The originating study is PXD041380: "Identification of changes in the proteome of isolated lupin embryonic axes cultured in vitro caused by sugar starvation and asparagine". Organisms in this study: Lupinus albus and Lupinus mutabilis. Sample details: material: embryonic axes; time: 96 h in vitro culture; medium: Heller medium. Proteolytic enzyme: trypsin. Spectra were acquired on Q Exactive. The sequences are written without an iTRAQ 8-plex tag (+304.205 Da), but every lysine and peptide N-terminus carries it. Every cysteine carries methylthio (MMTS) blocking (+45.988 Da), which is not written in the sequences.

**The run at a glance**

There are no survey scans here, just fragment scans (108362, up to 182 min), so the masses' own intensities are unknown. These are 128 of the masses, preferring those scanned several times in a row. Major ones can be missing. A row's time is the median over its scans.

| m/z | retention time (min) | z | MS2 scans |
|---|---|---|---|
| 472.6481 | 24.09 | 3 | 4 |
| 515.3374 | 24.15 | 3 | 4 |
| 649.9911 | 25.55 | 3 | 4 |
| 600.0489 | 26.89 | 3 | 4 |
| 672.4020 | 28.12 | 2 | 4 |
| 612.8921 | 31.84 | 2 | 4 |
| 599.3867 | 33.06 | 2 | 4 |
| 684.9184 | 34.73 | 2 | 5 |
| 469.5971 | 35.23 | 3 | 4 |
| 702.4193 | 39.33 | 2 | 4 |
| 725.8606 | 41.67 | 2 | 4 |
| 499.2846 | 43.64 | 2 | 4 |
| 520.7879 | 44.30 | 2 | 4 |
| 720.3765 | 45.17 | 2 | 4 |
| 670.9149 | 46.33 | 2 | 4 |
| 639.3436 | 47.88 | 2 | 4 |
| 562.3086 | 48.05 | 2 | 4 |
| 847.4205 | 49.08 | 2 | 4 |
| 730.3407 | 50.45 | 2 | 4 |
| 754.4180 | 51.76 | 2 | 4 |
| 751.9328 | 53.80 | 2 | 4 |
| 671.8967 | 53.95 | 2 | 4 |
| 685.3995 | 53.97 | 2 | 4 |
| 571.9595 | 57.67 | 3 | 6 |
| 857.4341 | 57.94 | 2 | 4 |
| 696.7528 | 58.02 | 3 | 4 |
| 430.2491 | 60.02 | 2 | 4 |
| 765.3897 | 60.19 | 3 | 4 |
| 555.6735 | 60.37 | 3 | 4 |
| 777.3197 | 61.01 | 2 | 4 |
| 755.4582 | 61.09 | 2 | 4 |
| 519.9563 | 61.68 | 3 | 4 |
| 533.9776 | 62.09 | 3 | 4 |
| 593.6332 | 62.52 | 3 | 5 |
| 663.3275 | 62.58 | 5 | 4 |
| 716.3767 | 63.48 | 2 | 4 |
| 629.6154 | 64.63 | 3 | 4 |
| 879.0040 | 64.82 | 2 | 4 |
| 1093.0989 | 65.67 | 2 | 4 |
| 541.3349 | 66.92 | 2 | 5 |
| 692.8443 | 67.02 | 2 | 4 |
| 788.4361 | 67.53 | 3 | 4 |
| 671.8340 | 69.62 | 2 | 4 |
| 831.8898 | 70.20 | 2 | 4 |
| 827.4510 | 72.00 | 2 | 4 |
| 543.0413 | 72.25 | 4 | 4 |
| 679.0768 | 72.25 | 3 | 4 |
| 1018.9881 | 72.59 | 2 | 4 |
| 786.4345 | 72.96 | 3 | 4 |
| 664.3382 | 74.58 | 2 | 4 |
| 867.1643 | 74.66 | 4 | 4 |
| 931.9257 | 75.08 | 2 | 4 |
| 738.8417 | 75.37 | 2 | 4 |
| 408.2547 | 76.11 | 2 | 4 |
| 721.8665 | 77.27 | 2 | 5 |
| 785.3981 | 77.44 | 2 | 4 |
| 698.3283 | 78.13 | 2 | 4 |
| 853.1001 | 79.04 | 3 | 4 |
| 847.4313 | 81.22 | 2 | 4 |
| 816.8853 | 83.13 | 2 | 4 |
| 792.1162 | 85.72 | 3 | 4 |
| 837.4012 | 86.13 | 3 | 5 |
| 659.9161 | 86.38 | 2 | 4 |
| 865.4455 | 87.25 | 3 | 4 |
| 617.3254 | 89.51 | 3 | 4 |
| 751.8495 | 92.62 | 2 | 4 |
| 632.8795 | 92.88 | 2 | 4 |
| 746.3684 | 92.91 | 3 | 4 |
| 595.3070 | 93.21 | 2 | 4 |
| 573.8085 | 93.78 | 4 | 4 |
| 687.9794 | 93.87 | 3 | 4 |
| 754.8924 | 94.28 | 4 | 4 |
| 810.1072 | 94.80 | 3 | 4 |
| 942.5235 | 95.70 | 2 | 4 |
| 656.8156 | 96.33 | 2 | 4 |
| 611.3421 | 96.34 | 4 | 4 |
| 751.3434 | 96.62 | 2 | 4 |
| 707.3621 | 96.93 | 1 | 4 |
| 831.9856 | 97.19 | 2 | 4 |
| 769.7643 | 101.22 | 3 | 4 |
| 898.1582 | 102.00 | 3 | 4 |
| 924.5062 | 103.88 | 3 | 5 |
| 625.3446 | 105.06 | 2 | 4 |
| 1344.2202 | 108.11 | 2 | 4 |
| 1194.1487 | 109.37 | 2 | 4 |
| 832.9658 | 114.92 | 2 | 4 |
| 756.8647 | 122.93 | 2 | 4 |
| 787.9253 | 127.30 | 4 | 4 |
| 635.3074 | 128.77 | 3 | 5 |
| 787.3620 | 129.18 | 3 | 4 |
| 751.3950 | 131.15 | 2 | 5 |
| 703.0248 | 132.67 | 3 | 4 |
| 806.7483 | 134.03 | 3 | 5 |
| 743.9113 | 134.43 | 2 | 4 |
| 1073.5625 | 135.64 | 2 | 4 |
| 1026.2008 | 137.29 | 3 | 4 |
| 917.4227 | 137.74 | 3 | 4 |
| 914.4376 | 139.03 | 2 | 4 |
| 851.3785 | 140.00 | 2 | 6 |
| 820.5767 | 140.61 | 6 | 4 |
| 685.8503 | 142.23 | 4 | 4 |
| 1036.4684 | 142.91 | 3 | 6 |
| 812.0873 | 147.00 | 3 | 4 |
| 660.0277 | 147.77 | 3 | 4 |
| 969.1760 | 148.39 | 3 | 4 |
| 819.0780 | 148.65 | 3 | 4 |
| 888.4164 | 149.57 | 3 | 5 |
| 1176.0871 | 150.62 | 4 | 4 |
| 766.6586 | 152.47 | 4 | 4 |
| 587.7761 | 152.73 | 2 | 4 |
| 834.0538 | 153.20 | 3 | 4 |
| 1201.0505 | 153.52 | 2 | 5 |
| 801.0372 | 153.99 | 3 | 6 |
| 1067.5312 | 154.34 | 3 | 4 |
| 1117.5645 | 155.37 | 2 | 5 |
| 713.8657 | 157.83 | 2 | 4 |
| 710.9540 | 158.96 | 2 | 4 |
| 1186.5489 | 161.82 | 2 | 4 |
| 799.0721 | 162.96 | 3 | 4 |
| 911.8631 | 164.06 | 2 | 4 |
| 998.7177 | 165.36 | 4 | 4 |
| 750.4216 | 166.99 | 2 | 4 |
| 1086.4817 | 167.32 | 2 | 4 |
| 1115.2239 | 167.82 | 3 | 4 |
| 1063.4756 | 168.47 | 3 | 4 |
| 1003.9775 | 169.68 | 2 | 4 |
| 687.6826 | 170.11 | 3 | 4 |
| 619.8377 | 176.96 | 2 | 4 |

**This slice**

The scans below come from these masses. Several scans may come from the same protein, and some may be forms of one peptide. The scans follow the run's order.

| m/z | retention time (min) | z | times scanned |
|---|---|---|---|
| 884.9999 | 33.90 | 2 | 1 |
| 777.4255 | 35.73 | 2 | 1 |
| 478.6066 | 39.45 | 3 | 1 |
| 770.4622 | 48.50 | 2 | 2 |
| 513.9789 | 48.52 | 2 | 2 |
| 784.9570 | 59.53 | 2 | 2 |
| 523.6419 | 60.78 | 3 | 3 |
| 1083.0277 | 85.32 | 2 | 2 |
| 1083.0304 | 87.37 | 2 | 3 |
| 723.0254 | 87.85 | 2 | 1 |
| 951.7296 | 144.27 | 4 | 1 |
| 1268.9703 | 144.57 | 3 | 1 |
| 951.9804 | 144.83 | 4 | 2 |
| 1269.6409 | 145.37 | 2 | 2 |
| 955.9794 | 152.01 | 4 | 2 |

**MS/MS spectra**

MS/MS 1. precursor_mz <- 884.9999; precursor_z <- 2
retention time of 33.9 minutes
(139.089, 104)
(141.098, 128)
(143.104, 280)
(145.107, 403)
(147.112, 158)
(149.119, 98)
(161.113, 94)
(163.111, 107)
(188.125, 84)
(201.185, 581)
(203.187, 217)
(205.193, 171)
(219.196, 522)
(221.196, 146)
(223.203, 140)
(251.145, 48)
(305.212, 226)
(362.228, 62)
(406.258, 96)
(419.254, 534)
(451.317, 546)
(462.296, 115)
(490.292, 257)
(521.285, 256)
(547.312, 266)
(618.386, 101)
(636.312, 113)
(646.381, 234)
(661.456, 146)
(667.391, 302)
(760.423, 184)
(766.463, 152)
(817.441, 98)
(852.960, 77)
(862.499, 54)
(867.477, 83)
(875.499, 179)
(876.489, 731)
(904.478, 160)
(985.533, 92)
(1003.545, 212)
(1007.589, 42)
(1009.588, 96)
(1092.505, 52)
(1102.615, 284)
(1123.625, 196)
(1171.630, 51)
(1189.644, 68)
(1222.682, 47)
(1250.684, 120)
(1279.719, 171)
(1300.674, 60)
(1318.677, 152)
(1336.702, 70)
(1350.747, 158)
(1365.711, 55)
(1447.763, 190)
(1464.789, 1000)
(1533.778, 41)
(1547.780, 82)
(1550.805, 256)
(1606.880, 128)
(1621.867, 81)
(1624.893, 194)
Fragment ions: y1 +K 451.317; y3 +SE 667.391; y4 +V 766.463; y7 +GSV 1009.588; y8 +N 1123.625; y9 +V 1222.682; y10 +G 1279.719; y11 +A 1350.747; b1 +N 419.254; b2 +A 490.292; b3 +G 547.312; b4 +V 646.381; b5 +N 760.423; b6 +G 817.441; b7 +S 904.478; b8 +V 1003.545; b9 +V 1102.615; b10 +S 1189.644; b11 +E 1318.677; b8-18 985.533; b10-18 1171.630; b11-18 1300.674; a2 462.296; a4 618.386; precursor-17^2+ 876.489; tag ion 305.212
Putative IDs:
* NAGVNGSVVSEK (confident, 99%)
Protein: RuBisCO large subunit-binding protein subunit beta, chloroplastic (LLUT_LOCUS11293, A0AAV1WLT6, Lupinus luteus)

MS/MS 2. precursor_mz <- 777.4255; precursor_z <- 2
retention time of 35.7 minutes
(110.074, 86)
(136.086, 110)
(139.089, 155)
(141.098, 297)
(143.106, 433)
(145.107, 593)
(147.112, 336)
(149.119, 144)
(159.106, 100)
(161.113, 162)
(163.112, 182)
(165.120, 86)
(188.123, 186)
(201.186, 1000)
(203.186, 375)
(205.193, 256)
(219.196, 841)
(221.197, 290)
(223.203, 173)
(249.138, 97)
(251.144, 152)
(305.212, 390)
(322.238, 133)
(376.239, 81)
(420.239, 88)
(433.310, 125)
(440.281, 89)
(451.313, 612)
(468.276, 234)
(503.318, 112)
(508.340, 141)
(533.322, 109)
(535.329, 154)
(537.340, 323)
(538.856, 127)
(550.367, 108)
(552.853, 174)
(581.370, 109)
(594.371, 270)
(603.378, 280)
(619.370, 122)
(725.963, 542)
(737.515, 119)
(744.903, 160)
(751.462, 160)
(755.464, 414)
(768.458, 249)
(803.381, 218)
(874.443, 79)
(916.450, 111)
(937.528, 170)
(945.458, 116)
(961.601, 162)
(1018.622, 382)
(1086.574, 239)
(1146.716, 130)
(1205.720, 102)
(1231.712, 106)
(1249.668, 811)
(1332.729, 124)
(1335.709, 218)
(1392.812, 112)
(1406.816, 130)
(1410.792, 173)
Fragment ions: y1 +K 451.313; y2 +G 508.340; y5 +AAT 751.462; y5^2+ 376.239; y8 +GYN[Deamidated] 1086.574; b1 +Y 468.276; b4 +GYN[Deamidated] 803.381; b6 +AA 945.458; y1-18 433.310; a1 440.281; tag ion 305.212
Putative IDs:
* YGYN[Deamidated]AATGK (tentative, 55%)
Protein: RuBisCO large subunit-binding protein subunit beta, chloroplastic (LLUT_LOCUS11293, A0AAV1WLT6, Lupinus luteus), if the peptide is right

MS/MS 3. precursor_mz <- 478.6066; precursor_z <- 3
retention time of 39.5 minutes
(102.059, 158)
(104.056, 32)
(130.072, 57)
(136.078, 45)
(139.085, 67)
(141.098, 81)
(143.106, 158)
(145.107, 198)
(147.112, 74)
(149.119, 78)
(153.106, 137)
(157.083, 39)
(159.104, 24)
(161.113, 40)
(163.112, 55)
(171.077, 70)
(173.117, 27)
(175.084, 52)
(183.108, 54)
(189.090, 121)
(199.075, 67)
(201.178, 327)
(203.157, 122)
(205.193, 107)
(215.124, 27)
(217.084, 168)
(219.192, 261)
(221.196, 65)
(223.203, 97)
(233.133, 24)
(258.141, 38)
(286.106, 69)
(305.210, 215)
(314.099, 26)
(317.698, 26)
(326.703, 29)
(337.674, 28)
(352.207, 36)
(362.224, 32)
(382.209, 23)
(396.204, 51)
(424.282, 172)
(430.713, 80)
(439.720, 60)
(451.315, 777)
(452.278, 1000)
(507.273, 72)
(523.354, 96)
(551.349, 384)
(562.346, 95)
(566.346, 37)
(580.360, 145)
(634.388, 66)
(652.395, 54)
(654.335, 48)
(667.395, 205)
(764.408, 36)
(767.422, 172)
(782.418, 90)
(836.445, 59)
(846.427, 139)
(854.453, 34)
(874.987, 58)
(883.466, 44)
Fragment ions: y1 +K 451.315; y2 +E 580.360; y3 +S 667.395; y4 +D 782.418; y5 +T 883.466; b1 +F 452.278; b2 +V 551.349; b3 +T 652.395; b4 +D 767.422; b5 +S 854.453; y2-18 562.346; y4-18 764.408; b3-18 634.388; b5-18 836.445; a1 424.282; a2 523.354; tag ion 305.210
Putative IDs:
* FVTDSEK (confident, 99%)
Protein: RuBisCO large subunit-binding protein subunit beta, chloroplastic (LLUT_LOCUS11293, A0AAV1WLT6, Lupinus luteus)

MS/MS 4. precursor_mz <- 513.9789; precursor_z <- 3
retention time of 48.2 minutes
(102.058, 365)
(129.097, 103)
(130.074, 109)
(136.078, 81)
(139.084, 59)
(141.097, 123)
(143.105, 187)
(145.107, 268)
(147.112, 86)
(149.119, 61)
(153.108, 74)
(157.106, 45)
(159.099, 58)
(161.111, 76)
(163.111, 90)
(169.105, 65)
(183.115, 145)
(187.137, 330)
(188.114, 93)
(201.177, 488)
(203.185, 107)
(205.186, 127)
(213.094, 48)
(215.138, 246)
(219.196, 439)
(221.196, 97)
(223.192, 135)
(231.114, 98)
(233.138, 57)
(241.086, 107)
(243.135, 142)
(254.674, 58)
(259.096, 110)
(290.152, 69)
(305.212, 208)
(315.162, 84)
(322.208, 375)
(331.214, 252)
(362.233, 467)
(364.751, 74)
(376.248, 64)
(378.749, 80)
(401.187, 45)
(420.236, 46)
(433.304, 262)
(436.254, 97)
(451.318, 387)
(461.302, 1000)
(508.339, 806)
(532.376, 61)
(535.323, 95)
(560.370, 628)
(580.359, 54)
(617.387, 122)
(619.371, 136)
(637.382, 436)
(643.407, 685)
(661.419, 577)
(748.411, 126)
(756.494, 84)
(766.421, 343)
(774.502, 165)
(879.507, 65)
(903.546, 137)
Fragment ions: y1 +K 451.318; y2 +G 508.339; y2^2+ 254.674; y3 +E 637.382; y4 +E 766.421; y5 +L 879.507; b1 +G 362.233; b2 +V 461.302; b3 +V 560.370; b4 +T 661.419; b5 +L 774.502; b6 +E 903.546; y3-18 619.371; y4-18 748.411; b4-18 643.407; b5-18 756.494; a2 433.304; a3 532.376; int(TL) 215.138; int(LE) 243.135; tag ion 305.212
Putative IDs:
* GVVTLEEGK (confident, 99%)
Protein: RuBisCO large subunit-binding protein subunit beta, chloroplastic (LLUT_LOCUS11293, A0AAV1WLT6, Lupinus luteus)

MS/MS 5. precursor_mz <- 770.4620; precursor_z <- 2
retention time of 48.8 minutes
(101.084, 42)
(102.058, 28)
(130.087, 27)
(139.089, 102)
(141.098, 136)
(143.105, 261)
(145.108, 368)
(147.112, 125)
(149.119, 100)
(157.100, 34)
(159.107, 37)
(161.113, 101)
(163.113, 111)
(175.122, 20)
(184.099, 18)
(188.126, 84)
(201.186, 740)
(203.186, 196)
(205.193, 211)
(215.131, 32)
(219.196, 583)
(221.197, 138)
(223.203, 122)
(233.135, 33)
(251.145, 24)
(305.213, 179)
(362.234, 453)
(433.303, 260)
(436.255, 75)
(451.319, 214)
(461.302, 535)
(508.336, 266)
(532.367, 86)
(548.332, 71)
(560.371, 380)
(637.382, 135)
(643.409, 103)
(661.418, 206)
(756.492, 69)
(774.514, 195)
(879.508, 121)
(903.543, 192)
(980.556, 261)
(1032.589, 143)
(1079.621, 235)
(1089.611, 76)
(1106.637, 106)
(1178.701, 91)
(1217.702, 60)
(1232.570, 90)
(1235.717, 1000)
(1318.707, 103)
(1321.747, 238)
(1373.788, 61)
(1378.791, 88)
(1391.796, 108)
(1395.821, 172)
The same neutral mass as scan 4, in a different charge state. Recurring here: scan 4's b2, b3, b4, b6, y1, y2, y3 and y5.
Fragment ions: y1 +K 451.319; y2 +G 508.336; y3 +E 637.382; y5 +LE 879.508; y6 +T 980.556; y7 +V 1079.621; y8 +V 1178.701; b1 +G 362.234; b2 +V 461.302; b3 +V 560.371; b4 +T 661.418; b6 +LE 903.543; b7 +E 1032.589; b8 +G 1089.611; b4-18 643.409; b5-18 756.492; a2 433.303; tag ion 305.213
Putative IDs:
* GVVTLEEGK (confident, 99%)
Protein: RuBisCO large subunit-binding protein subunit beta, chloroplastic (LLUT_LOCUS11293, A0AAV1WLT6, Lupinus luteus)

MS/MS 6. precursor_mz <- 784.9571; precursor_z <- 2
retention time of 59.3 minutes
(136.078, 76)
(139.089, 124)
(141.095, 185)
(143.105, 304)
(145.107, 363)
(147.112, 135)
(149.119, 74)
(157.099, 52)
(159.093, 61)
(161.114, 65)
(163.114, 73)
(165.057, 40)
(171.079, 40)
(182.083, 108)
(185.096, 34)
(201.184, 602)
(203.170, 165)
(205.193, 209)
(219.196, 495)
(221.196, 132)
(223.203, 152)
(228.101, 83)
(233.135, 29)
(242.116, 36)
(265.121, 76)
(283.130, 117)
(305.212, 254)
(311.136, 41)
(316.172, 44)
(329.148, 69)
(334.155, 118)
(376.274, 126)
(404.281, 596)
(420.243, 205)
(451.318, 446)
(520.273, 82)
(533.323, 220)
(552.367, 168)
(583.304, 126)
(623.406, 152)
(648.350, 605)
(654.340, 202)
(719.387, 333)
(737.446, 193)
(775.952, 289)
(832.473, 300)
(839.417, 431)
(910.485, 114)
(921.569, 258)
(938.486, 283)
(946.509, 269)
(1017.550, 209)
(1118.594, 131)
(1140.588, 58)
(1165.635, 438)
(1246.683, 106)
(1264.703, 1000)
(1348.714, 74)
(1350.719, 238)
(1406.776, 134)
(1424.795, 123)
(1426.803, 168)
Fragment ions: y1 +K 451.318; y2 +T 552.367; y3 +A 623.406; y4 +N 737.446; y6 +AL 921.569; y8 +ED 1165.635; b1 +V 404.281; b2 +E 533.323; b3 +D 648.350; b4 +A 719.387; b5 +L 832.473; b6 +N 946.509; b7 +A 1017.550; b8 +T 1118.594; precursor-18^2+ 775.952; tag ion 305.212
Putative IDs:
* VEDALNATK (confident, 99%)
Protein: RuBisCO large subunit-binding protein subunit beta, chloroplastic (LLUT_LOCUS11293, A0AAV1WLT6, Lupinus luteus)

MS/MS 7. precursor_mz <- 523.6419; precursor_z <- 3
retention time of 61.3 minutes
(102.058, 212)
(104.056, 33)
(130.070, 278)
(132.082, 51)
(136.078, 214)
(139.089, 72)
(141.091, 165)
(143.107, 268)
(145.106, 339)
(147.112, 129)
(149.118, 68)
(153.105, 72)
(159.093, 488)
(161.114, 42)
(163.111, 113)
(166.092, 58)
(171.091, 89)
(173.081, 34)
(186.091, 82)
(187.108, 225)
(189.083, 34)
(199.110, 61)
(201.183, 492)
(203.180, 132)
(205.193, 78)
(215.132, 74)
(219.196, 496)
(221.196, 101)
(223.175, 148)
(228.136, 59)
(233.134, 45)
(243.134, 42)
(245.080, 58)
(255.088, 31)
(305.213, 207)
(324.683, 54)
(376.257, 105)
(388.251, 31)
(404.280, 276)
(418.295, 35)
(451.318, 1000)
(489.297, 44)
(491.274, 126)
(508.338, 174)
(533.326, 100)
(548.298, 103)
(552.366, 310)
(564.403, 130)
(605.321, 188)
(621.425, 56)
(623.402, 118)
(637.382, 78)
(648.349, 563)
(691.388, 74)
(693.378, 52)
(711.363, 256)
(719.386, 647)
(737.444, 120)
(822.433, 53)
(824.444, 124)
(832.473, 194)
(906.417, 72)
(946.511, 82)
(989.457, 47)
Same neutral mass as scan 6, at another charge, but 2 min later. The peaks in common include scan 6's b3, b4, b5, b6, y1, y2, y3 and y4.
Fragment ions: y1 +K 451.318; y2 +T 552.366; y3 +A 623.402; y4 +N 737.444; b1 +V 404.280; b2 +E 533.326; b3 +D 648.349; b4 +A 719.386; b5 +L 832.473; b6 +N 946.511; a4 691.388; tag ion 305.213
Putative IDs:
* VEDALNATK (confident, 99%)
Protein: RuBisCO large subunit-binding protein subunit beta, chloroplastic (LLUT_LOCUS11293, A0AAV1WLT6, Lupinus luteus)

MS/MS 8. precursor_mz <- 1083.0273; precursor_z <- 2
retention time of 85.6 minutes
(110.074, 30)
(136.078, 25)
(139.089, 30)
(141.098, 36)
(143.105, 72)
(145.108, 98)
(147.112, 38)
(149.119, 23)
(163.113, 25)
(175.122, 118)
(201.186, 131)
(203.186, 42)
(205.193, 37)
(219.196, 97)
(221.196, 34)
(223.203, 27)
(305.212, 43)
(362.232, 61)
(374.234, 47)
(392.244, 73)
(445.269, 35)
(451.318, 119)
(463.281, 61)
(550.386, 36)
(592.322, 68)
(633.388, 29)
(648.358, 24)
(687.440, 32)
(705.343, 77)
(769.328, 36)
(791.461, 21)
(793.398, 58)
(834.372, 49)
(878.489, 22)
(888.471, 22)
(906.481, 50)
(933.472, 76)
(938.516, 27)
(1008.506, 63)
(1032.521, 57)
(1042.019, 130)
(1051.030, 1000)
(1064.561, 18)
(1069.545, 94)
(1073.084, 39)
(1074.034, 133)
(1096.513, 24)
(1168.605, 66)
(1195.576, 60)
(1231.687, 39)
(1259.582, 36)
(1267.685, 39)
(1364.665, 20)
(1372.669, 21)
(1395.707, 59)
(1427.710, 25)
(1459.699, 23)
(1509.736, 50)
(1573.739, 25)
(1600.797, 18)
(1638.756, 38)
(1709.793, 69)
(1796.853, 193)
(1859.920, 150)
Fragment ions: y1 +R 175.122; y6 769.328; y9 +VVE 1096.513; y10 +Y 1259.582; y11 +L 1372.669; y12 +S 1459.699; y13 +N 1573.739; b1 +S 392.244; b2 +A 463.281; b3 +E 592.322; b5 +NS 793.398; b6 +L 906.481; b7 +Y 1069.545; b8 +V 1168.605; b9 +V 1267.685; b12 +EGM[Oxidation] 1600.797; y7-64 834.372; y10-64 1195.576; y13-64 1509.736; b2-18 445.269; b6-18 888.471; a6 878.489; precursor-64^2+ 1051.030; precursor-18^2+ 1074.034; immonium Y 136.078; tag ion 305.212
Putative IDs:
* SAENSLYVVEGM[Oxidation]QFDR (confident, 99%)
Protein: RuBisCO large subunit-binding protein subunit beta, chloroplastic (LLUT_LOCUS11293, A0AAV1WLT6, Lupinus luteus)

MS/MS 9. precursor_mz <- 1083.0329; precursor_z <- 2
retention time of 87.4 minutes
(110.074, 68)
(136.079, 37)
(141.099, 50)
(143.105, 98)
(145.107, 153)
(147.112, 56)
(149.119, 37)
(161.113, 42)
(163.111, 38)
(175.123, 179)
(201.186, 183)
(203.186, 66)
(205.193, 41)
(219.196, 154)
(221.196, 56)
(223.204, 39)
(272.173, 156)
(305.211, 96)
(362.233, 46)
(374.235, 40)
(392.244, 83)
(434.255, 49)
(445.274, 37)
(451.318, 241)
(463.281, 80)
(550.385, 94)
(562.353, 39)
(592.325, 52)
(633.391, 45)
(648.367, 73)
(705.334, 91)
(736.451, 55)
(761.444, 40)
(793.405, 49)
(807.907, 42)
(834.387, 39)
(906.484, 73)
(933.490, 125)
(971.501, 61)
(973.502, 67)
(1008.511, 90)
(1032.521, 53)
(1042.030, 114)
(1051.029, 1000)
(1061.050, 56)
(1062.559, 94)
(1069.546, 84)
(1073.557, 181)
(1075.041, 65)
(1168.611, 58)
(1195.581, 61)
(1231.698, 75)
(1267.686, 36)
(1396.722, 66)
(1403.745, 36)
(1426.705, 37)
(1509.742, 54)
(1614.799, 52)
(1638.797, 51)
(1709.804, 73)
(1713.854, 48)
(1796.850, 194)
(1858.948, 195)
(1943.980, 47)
The same precursor as scan 8, but 2 min later. The peaks in common include scan 8's b1, b2, b3, b5, b6, b7, b8 and b9.
Fragment ions: b1 +S 392.244; b2 +A 463.281; b3 +E 592.325; b5 +NS 793.405; b6 +L 906.484; b7 +Y 1069.546; b8 +V 1168.611; b9 +V 1267.686; b10 +E 1396.722; y6-64 705.334; y10-64 1195.581; y13-64 1509.742; y15-64 1709.804; b2-18 445.274; precursor-64^2+ 1051.029; immonium Y 136.079; tag ion 305.211
Putative IDs:
* SAENSLYVVEGM[Oxidation]QFDR (fairly confident, 90%)
Protein: RuBisCO large subunit-binding protein subunit beta, chloroplastic (LLUT_LOCUS11293, A0AAV1WLT6, Lupinus luteus)
Likely interfering peptide: GTVATGFTANSDGEVK, 2+, precursor 1081.58. Ions: y1 451.318; y2 550.385; b3 562.353; b4 633.391; y4 736.451; b12 1426.705

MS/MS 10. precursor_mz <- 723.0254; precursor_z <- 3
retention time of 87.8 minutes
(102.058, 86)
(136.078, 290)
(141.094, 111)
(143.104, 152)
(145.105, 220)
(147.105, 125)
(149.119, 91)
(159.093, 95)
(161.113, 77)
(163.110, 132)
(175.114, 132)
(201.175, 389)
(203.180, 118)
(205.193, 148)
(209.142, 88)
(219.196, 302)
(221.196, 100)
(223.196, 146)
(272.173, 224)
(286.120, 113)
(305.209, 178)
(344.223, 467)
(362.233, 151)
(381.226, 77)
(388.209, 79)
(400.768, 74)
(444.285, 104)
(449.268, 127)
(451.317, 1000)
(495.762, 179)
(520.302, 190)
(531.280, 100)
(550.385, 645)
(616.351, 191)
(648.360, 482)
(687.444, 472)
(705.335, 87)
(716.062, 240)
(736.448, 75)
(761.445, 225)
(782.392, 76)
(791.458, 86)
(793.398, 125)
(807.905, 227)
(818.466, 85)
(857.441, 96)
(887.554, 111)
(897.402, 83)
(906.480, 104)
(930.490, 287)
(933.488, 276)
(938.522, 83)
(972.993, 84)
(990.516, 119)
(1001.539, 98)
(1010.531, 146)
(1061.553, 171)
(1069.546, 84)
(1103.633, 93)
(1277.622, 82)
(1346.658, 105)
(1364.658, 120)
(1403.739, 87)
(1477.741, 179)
Fragment ions: none made
Putative IDs: no reliable match

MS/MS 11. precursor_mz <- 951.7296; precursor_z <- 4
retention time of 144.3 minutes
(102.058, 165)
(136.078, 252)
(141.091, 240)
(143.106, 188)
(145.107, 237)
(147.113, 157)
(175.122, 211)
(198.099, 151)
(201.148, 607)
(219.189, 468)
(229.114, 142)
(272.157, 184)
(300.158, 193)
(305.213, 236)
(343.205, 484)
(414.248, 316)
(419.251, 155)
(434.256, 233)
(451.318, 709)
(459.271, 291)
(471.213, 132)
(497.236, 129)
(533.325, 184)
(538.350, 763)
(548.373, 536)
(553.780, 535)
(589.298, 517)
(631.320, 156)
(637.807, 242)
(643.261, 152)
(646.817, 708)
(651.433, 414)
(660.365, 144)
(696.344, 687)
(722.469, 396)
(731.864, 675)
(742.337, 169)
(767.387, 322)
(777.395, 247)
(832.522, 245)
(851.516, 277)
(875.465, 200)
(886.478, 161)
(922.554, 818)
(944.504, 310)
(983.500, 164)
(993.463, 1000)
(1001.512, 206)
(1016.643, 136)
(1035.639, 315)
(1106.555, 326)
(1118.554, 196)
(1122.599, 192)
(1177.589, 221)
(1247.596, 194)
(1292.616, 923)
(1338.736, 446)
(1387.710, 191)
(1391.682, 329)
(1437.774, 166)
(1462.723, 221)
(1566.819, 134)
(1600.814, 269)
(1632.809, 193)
Fragment ions: y1 +K 451.318; y2 +S 538.350; y3 +L 651.433; y4 +A 722.469; y5 +E 851.516; y6 +A 922.554; y7 +I 1035.639; b1 +E 434.256; b2 +V 533.325; b4 +ED 777.395; b6 +SE 993.463; b7 +L 1106.555; b8 +A 1177.589; b9 +D 1292.616; b10 +V 1391.682; b11 +A 1462.723; b13 +AV 1632.809; y10-18^2+ 660.365; int(LAD) 300.158; immonium Y 136.078; tag ion 305.213
Putative IDs:
* EVEDSELADVAAVSAGNNYEVGNMIAEALSK (confident, 99%)
Protein: RuBisCO large subunit-binding protein subunit beta, chloroplastic (LLUT_LOCUS11293, A0AAV1WLT6, Lupinus luteus)

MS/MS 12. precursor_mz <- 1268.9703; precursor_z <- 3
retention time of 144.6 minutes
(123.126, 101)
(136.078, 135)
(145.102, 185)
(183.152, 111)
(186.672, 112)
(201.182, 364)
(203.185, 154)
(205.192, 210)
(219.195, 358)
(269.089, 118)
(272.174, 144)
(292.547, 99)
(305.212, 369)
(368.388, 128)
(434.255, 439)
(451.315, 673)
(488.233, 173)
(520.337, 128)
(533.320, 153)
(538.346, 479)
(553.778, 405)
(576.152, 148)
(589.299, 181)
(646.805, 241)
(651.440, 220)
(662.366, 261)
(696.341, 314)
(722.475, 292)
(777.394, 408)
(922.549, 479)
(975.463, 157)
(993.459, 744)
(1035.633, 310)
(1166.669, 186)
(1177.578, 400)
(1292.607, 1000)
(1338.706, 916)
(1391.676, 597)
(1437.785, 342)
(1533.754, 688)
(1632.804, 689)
Against scan 11, this peptide measures about 1.00 Da heavier. The peaks in common include scan 11's b10, b13, y1, y2, y3, y4, y6 and y7.
Fragment ions: y1 +K 451.315; y2 +S 538.346; y3 +L 651.440; y4 +A 722.475; y6 +AE 922.549; y7 +I 1035.633; y8 +M 1166.669; y10 +GN[Deamidated] 1338.706; y11 +V 1437.785; b1 +E 434.255; b2 +V 533.320; b3 +E 662.366; b4 +D 777.394; b6 +SE 993.459; b8 +LA 1177.578; b9 +D 1292.607; b10 +V 1391.676; b12 +AA 1533.754; b13 +V 1632.804; y2-18 520.337; b6-18 975.463; immonium Y 136.078; tag ion 305.212
Putative IDs:
* EVEDSELADVAAVSAGNNYEVGN[Deamidated]MIAEALSK (fairly confident, 90%)
Protein: RuBisCO large subunit-binding protein subunit beta, chloroplastic (LLUT_LOCUS11293, A0AAV1WLT6, Lupinus luteus)

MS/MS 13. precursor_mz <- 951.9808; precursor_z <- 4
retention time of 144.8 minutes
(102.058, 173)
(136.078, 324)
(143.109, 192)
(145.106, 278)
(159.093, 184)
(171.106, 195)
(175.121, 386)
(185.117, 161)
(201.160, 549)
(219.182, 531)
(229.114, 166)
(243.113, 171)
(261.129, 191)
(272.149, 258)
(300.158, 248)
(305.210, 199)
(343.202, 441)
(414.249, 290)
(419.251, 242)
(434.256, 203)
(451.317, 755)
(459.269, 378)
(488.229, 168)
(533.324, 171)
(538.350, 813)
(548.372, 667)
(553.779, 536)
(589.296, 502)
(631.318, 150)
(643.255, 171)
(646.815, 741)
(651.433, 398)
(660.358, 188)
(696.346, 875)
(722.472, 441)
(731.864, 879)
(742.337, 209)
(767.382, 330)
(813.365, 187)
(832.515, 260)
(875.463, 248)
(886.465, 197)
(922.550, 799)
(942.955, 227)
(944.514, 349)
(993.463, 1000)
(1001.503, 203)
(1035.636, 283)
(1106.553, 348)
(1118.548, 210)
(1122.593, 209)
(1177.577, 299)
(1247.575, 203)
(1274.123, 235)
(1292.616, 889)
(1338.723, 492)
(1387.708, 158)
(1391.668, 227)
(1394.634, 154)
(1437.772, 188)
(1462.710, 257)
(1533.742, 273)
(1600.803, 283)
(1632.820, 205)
The same neutral mass as scan 12, in a different charge state and at about the same time. Shared peaks include scan 12's y1, y2, y3, y4, y6, y7, y10 and y11.
Fragment ions: y1 +K 451.317; y2 +S 538.350; y3 +L 651.433; y4 +A 722.472; y6 +AE 922.550; y7 +I 1035.636; y10 +GN[Deamidated]M 1338.723; y11 +V 1437.772; b1 +E 434.256; b2 +V 533.324; b6 993.463; b7 +L 1106.553; b8 +A 1177.577; b9 +D 1292.616; b10 +V 1391.668; b11 +A 1462.710; b12 +A 1533.742; b13 +V 1632.820; immonium Y 136.078; tag ion 305.210
Putative IDs:
* EVEDSELADVAAVSAGNNYEVGN[Deamidated]MIAEALSK (leaning, 70%)
* EVEDSELADVAAVSAGNNYEVGNMIAEALSK isolated at M+1 (doubtful, 10%)
Protein: RuBisCO large subunit-binding protein subunit beta, chloroplastic (LLUT_LOCUS11293, A0AAV1WLT6, Lupinus luteus), if the peptide is right

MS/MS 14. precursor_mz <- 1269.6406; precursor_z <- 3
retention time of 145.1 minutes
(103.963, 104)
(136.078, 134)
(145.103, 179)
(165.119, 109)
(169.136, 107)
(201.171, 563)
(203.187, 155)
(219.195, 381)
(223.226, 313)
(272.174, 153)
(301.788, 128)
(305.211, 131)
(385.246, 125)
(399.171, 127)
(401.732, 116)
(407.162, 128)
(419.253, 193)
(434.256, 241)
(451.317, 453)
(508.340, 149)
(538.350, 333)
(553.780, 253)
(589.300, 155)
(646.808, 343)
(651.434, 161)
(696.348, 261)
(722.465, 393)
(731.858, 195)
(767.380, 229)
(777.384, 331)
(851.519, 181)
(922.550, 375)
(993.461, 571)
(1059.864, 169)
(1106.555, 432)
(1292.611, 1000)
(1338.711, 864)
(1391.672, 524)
Fragment ions: y1 +K 451.317; y2 +S 538.350; y3 +L 651.434; y4 +A 722.465; y5 +E 851.519; y6 +A 922.550; y10 1338.711; b1 +E 434.256; b4 +VED 777.384; b6 +SE 993.461; b7 +L 1106.555; b9 +AD 1292.611; b10 +V 1391.672; immonium Y 136.078; tag ion 305.211
Putative IDs:
* EVEDSELADVAAVSAGNNYEVGN[Deamidated]MIAEALSK isolated at M+2 (fairly confident, 85%)
Protein: RuBisCO large subunit-binding protein subunit beta, chloroplastic (LLUT_LOCUS11293, A0AAV1WLT6, Lupinus luteus)

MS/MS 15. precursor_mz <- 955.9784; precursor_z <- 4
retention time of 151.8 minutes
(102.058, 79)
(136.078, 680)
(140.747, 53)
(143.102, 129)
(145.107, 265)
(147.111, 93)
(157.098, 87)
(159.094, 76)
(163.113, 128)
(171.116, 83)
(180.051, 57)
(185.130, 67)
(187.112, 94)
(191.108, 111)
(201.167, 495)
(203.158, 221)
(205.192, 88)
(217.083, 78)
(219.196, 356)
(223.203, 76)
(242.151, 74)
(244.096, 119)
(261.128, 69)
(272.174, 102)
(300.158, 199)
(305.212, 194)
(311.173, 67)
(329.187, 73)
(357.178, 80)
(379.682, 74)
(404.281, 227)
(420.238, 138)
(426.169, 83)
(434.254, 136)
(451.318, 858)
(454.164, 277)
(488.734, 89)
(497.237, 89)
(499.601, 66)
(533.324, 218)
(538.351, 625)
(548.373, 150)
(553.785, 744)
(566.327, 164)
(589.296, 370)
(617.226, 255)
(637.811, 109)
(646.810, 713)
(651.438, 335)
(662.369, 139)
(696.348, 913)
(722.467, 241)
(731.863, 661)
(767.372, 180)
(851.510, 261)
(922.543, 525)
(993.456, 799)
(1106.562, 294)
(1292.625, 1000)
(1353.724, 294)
Fragment ions: y1 +K 451.318; y2 +S 538.351; y3 +L 651.438; y4 +A 722.467; y5 +E 851.510; y6 +A 922.543; y10 1353.724; b1 +E 434.254; b2 +V 533.324; b3 +E 662.369; b6 +DSE 993.456; b7 +L 1106.562; b9 +AD 1292.625; int(VG) 157.098; int(LA) 185.130; int(SE) 217.083; int(VAA) 242.151; int(M[Oxidation]I) 261.128; int(ADVA) 357.178; immonium Y 136.078; tag ion 305.212
Putative IDs:
* EVEDSELADVAAVSAGN[Deamidated]NYEVGNM[Oxidation]IAEALSK (doubtful, 30%)
* EVEDSELADVAAVSAGNN[Deamidated]YEVGNM[Oxidation]IAEALSK (doubtful, 30%)
* EVEDSELADVAAVSAGNNYEVGNM[Oxidation]IAEALSK isolated at M+1 (doubtful, 25%)
* EVEDSELADVAAVSAGNNYEVGN[Deamidated]M[Oxidation]IAEALSK (doubtful, 5%)
Protein: RuBisCO large subunit-binding protein subunit beta, chloroplastic (LLUT_LOCUS11293, A0AAV1WLT6, Lupinus luteus)

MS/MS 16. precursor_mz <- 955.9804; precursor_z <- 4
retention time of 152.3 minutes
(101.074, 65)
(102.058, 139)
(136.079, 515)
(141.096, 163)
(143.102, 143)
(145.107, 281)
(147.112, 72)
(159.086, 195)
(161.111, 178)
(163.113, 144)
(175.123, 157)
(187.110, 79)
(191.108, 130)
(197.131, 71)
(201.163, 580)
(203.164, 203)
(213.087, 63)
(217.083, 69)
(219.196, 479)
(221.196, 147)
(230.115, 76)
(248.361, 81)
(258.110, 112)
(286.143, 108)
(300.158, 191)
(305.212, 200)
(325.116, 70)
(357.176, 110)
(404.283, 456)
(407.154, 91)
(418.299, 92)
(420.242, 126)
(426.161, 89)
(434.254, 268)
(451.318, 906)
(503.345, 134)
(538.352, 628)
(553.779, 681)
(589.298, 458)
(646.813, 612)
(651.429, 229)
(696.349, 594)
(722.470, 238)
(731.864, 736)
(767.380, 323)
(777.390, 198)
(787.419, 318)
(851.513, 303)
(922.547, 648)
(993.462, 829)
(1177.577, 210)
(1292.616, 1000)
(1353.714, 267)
Fragment ions: y1 +K 451.318; y2 +S 538.352; y3 +L 651.429; y4 +A 722.470; y5 +E 851.513; y6 +A 922.547; y10 1353.714; b1 +E 434.254; b4 +VED 777.390; b6 +SE 993.462; b8 +LA 1177.577; b9 +D 1292.616; int(SE) 217.083; int(ADVA) 357.176; int(NYE) 407.154; immonium Y 136.079; tag ion 305.212
Putative IDs:
* EVEDSELADVAAVSAGNNYEVGNM[Oxidation]IAEALSK isolated at M+1 (tentative, 55%)
* EVEDSELADVAAVSAGN[Deamidated]NYEVGNM[Oxidation]IAEALSK (doubtful, 15%)
* EVEDSELADVAAVSAGNN[Deamidated]YEVGNM[Oxidation]IAEALSK (doubtful, 15%)
* EVEDSELADVAAVSAGNNYEVGN[Deamidated]M[Oxidation]IAEALSK (doubtful, 5%)
Protein: RuBisCO large subunit-binding protein subunit beta, chloroplastic (LLUT_LOCUS11293, A0AAV1WLT6, Lupinus luteus)

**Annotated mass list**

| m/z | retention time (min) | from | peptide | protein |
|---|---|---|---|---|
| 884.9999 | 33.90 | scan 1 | NAGVNGSVVSEK | RuBisCO large subunit-binding protein subunit beta, chloroplastic (A0AAV1WLT6) |
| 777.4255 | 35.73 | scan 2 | YGYN[Deamidated]AATGK (uncertain) | RuBisCO large subunit-binding protein subunit beta, chloroplastic (A0AAV1WLT6), if the peptide is right |
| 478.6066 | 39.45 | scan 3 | FVTDSEK | RuBisCO large subunit-binding protein subunit beta, chloroplastic (A0AAV1WLT6) |
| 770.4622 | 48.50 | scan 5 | GVVTLEEGK | RuBisCO large subunit-binding protein subunit beta, chloroplastic (A0AAV1WLT6) |
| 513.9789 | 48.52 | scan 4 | GVVTLEEGK | RuBisCO large subunit-binding protein subunit beta, chloroplastic (A0AAV1WLT6) |
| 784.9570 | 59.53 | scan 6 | VEDALNATK | RuBisCO large subunit-binding protein subunit beta, chloroplastic (A0AAV1WLT6) |
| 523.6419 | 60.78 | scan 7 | VEDALNATK | RuBisCO large subunit-binding protein subunit beta, chloroplastic (A0AAV1WLT6) |
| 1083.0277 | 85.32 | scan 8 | SAENSLYVVEGM[Oxidation]QFDR | RuBisCO large subunit-binding protein subunit beta, chloroplastic (A0AAV1WLT6) |
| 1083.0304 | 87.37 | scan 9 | SAENSLYVVEGM[Oxidation]QFDR | RuBisCO large subunit-binding protein subunit beta, chloroplastic (A0AAV1WLT6) |
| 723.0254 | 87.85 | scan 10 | unassigned | - |
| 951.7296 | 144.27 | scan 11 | EVEDSELADVAAVSAGNNYEVGNMIAEALSK | RuBisCO large subunit-binding protein subunit beta, chloroplastic (A0AAV1WLT6) |
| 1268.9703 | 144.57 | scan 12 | EVEDSELADVAAVSAGNNYEVGN[Deamidated]MIAEALSK | RuBisCO large subunit-binding protein subunit beta, chloroplastic (A0AAV1WLT6) |
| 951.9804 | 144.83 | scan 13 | EVEDSELADVAAVSAGNNYEVGN[Deamidated]MIAEALSK (uncertain) | RuBisCO large subunit-binding protein subunit beta, chloroplastic (A0AAV1WLT6), if the peptide is right |
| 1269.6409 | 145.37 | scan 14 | EVEDSELADVAAVSAGNNYEVGN[Deamidated]MIAEALSK isolated at M+2 | RuBisCO large subunit-binding protein subunit beta, chloroplastic (A0AAV1WLT6) |
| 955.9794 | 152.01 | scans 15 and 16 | EVEDSELADVAAVSAGNNYEVGNM[Oxidation]IAEALSK isolated at M+1 (uncertain) | RuBisCO large subunit-binding protein subunit beta, chloroplastic (A0AAV1WLT6) |

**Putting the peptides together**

- Scans 1, 3, 4, 5, 6, 7, 8, 9, 11, 12, 14, 15 and 16: 6 peptides of RuBisCO large subunit-binding protein subunit beta, chloroplastic (LLUT_LOCUS11293, A0AAV1WLT6, Lupinus luteus). These scans cover residues 193-223, 228-252, 259-265, 451-459 and 514-525 of its 601 residues. Scans 2 and 13 may belong here too.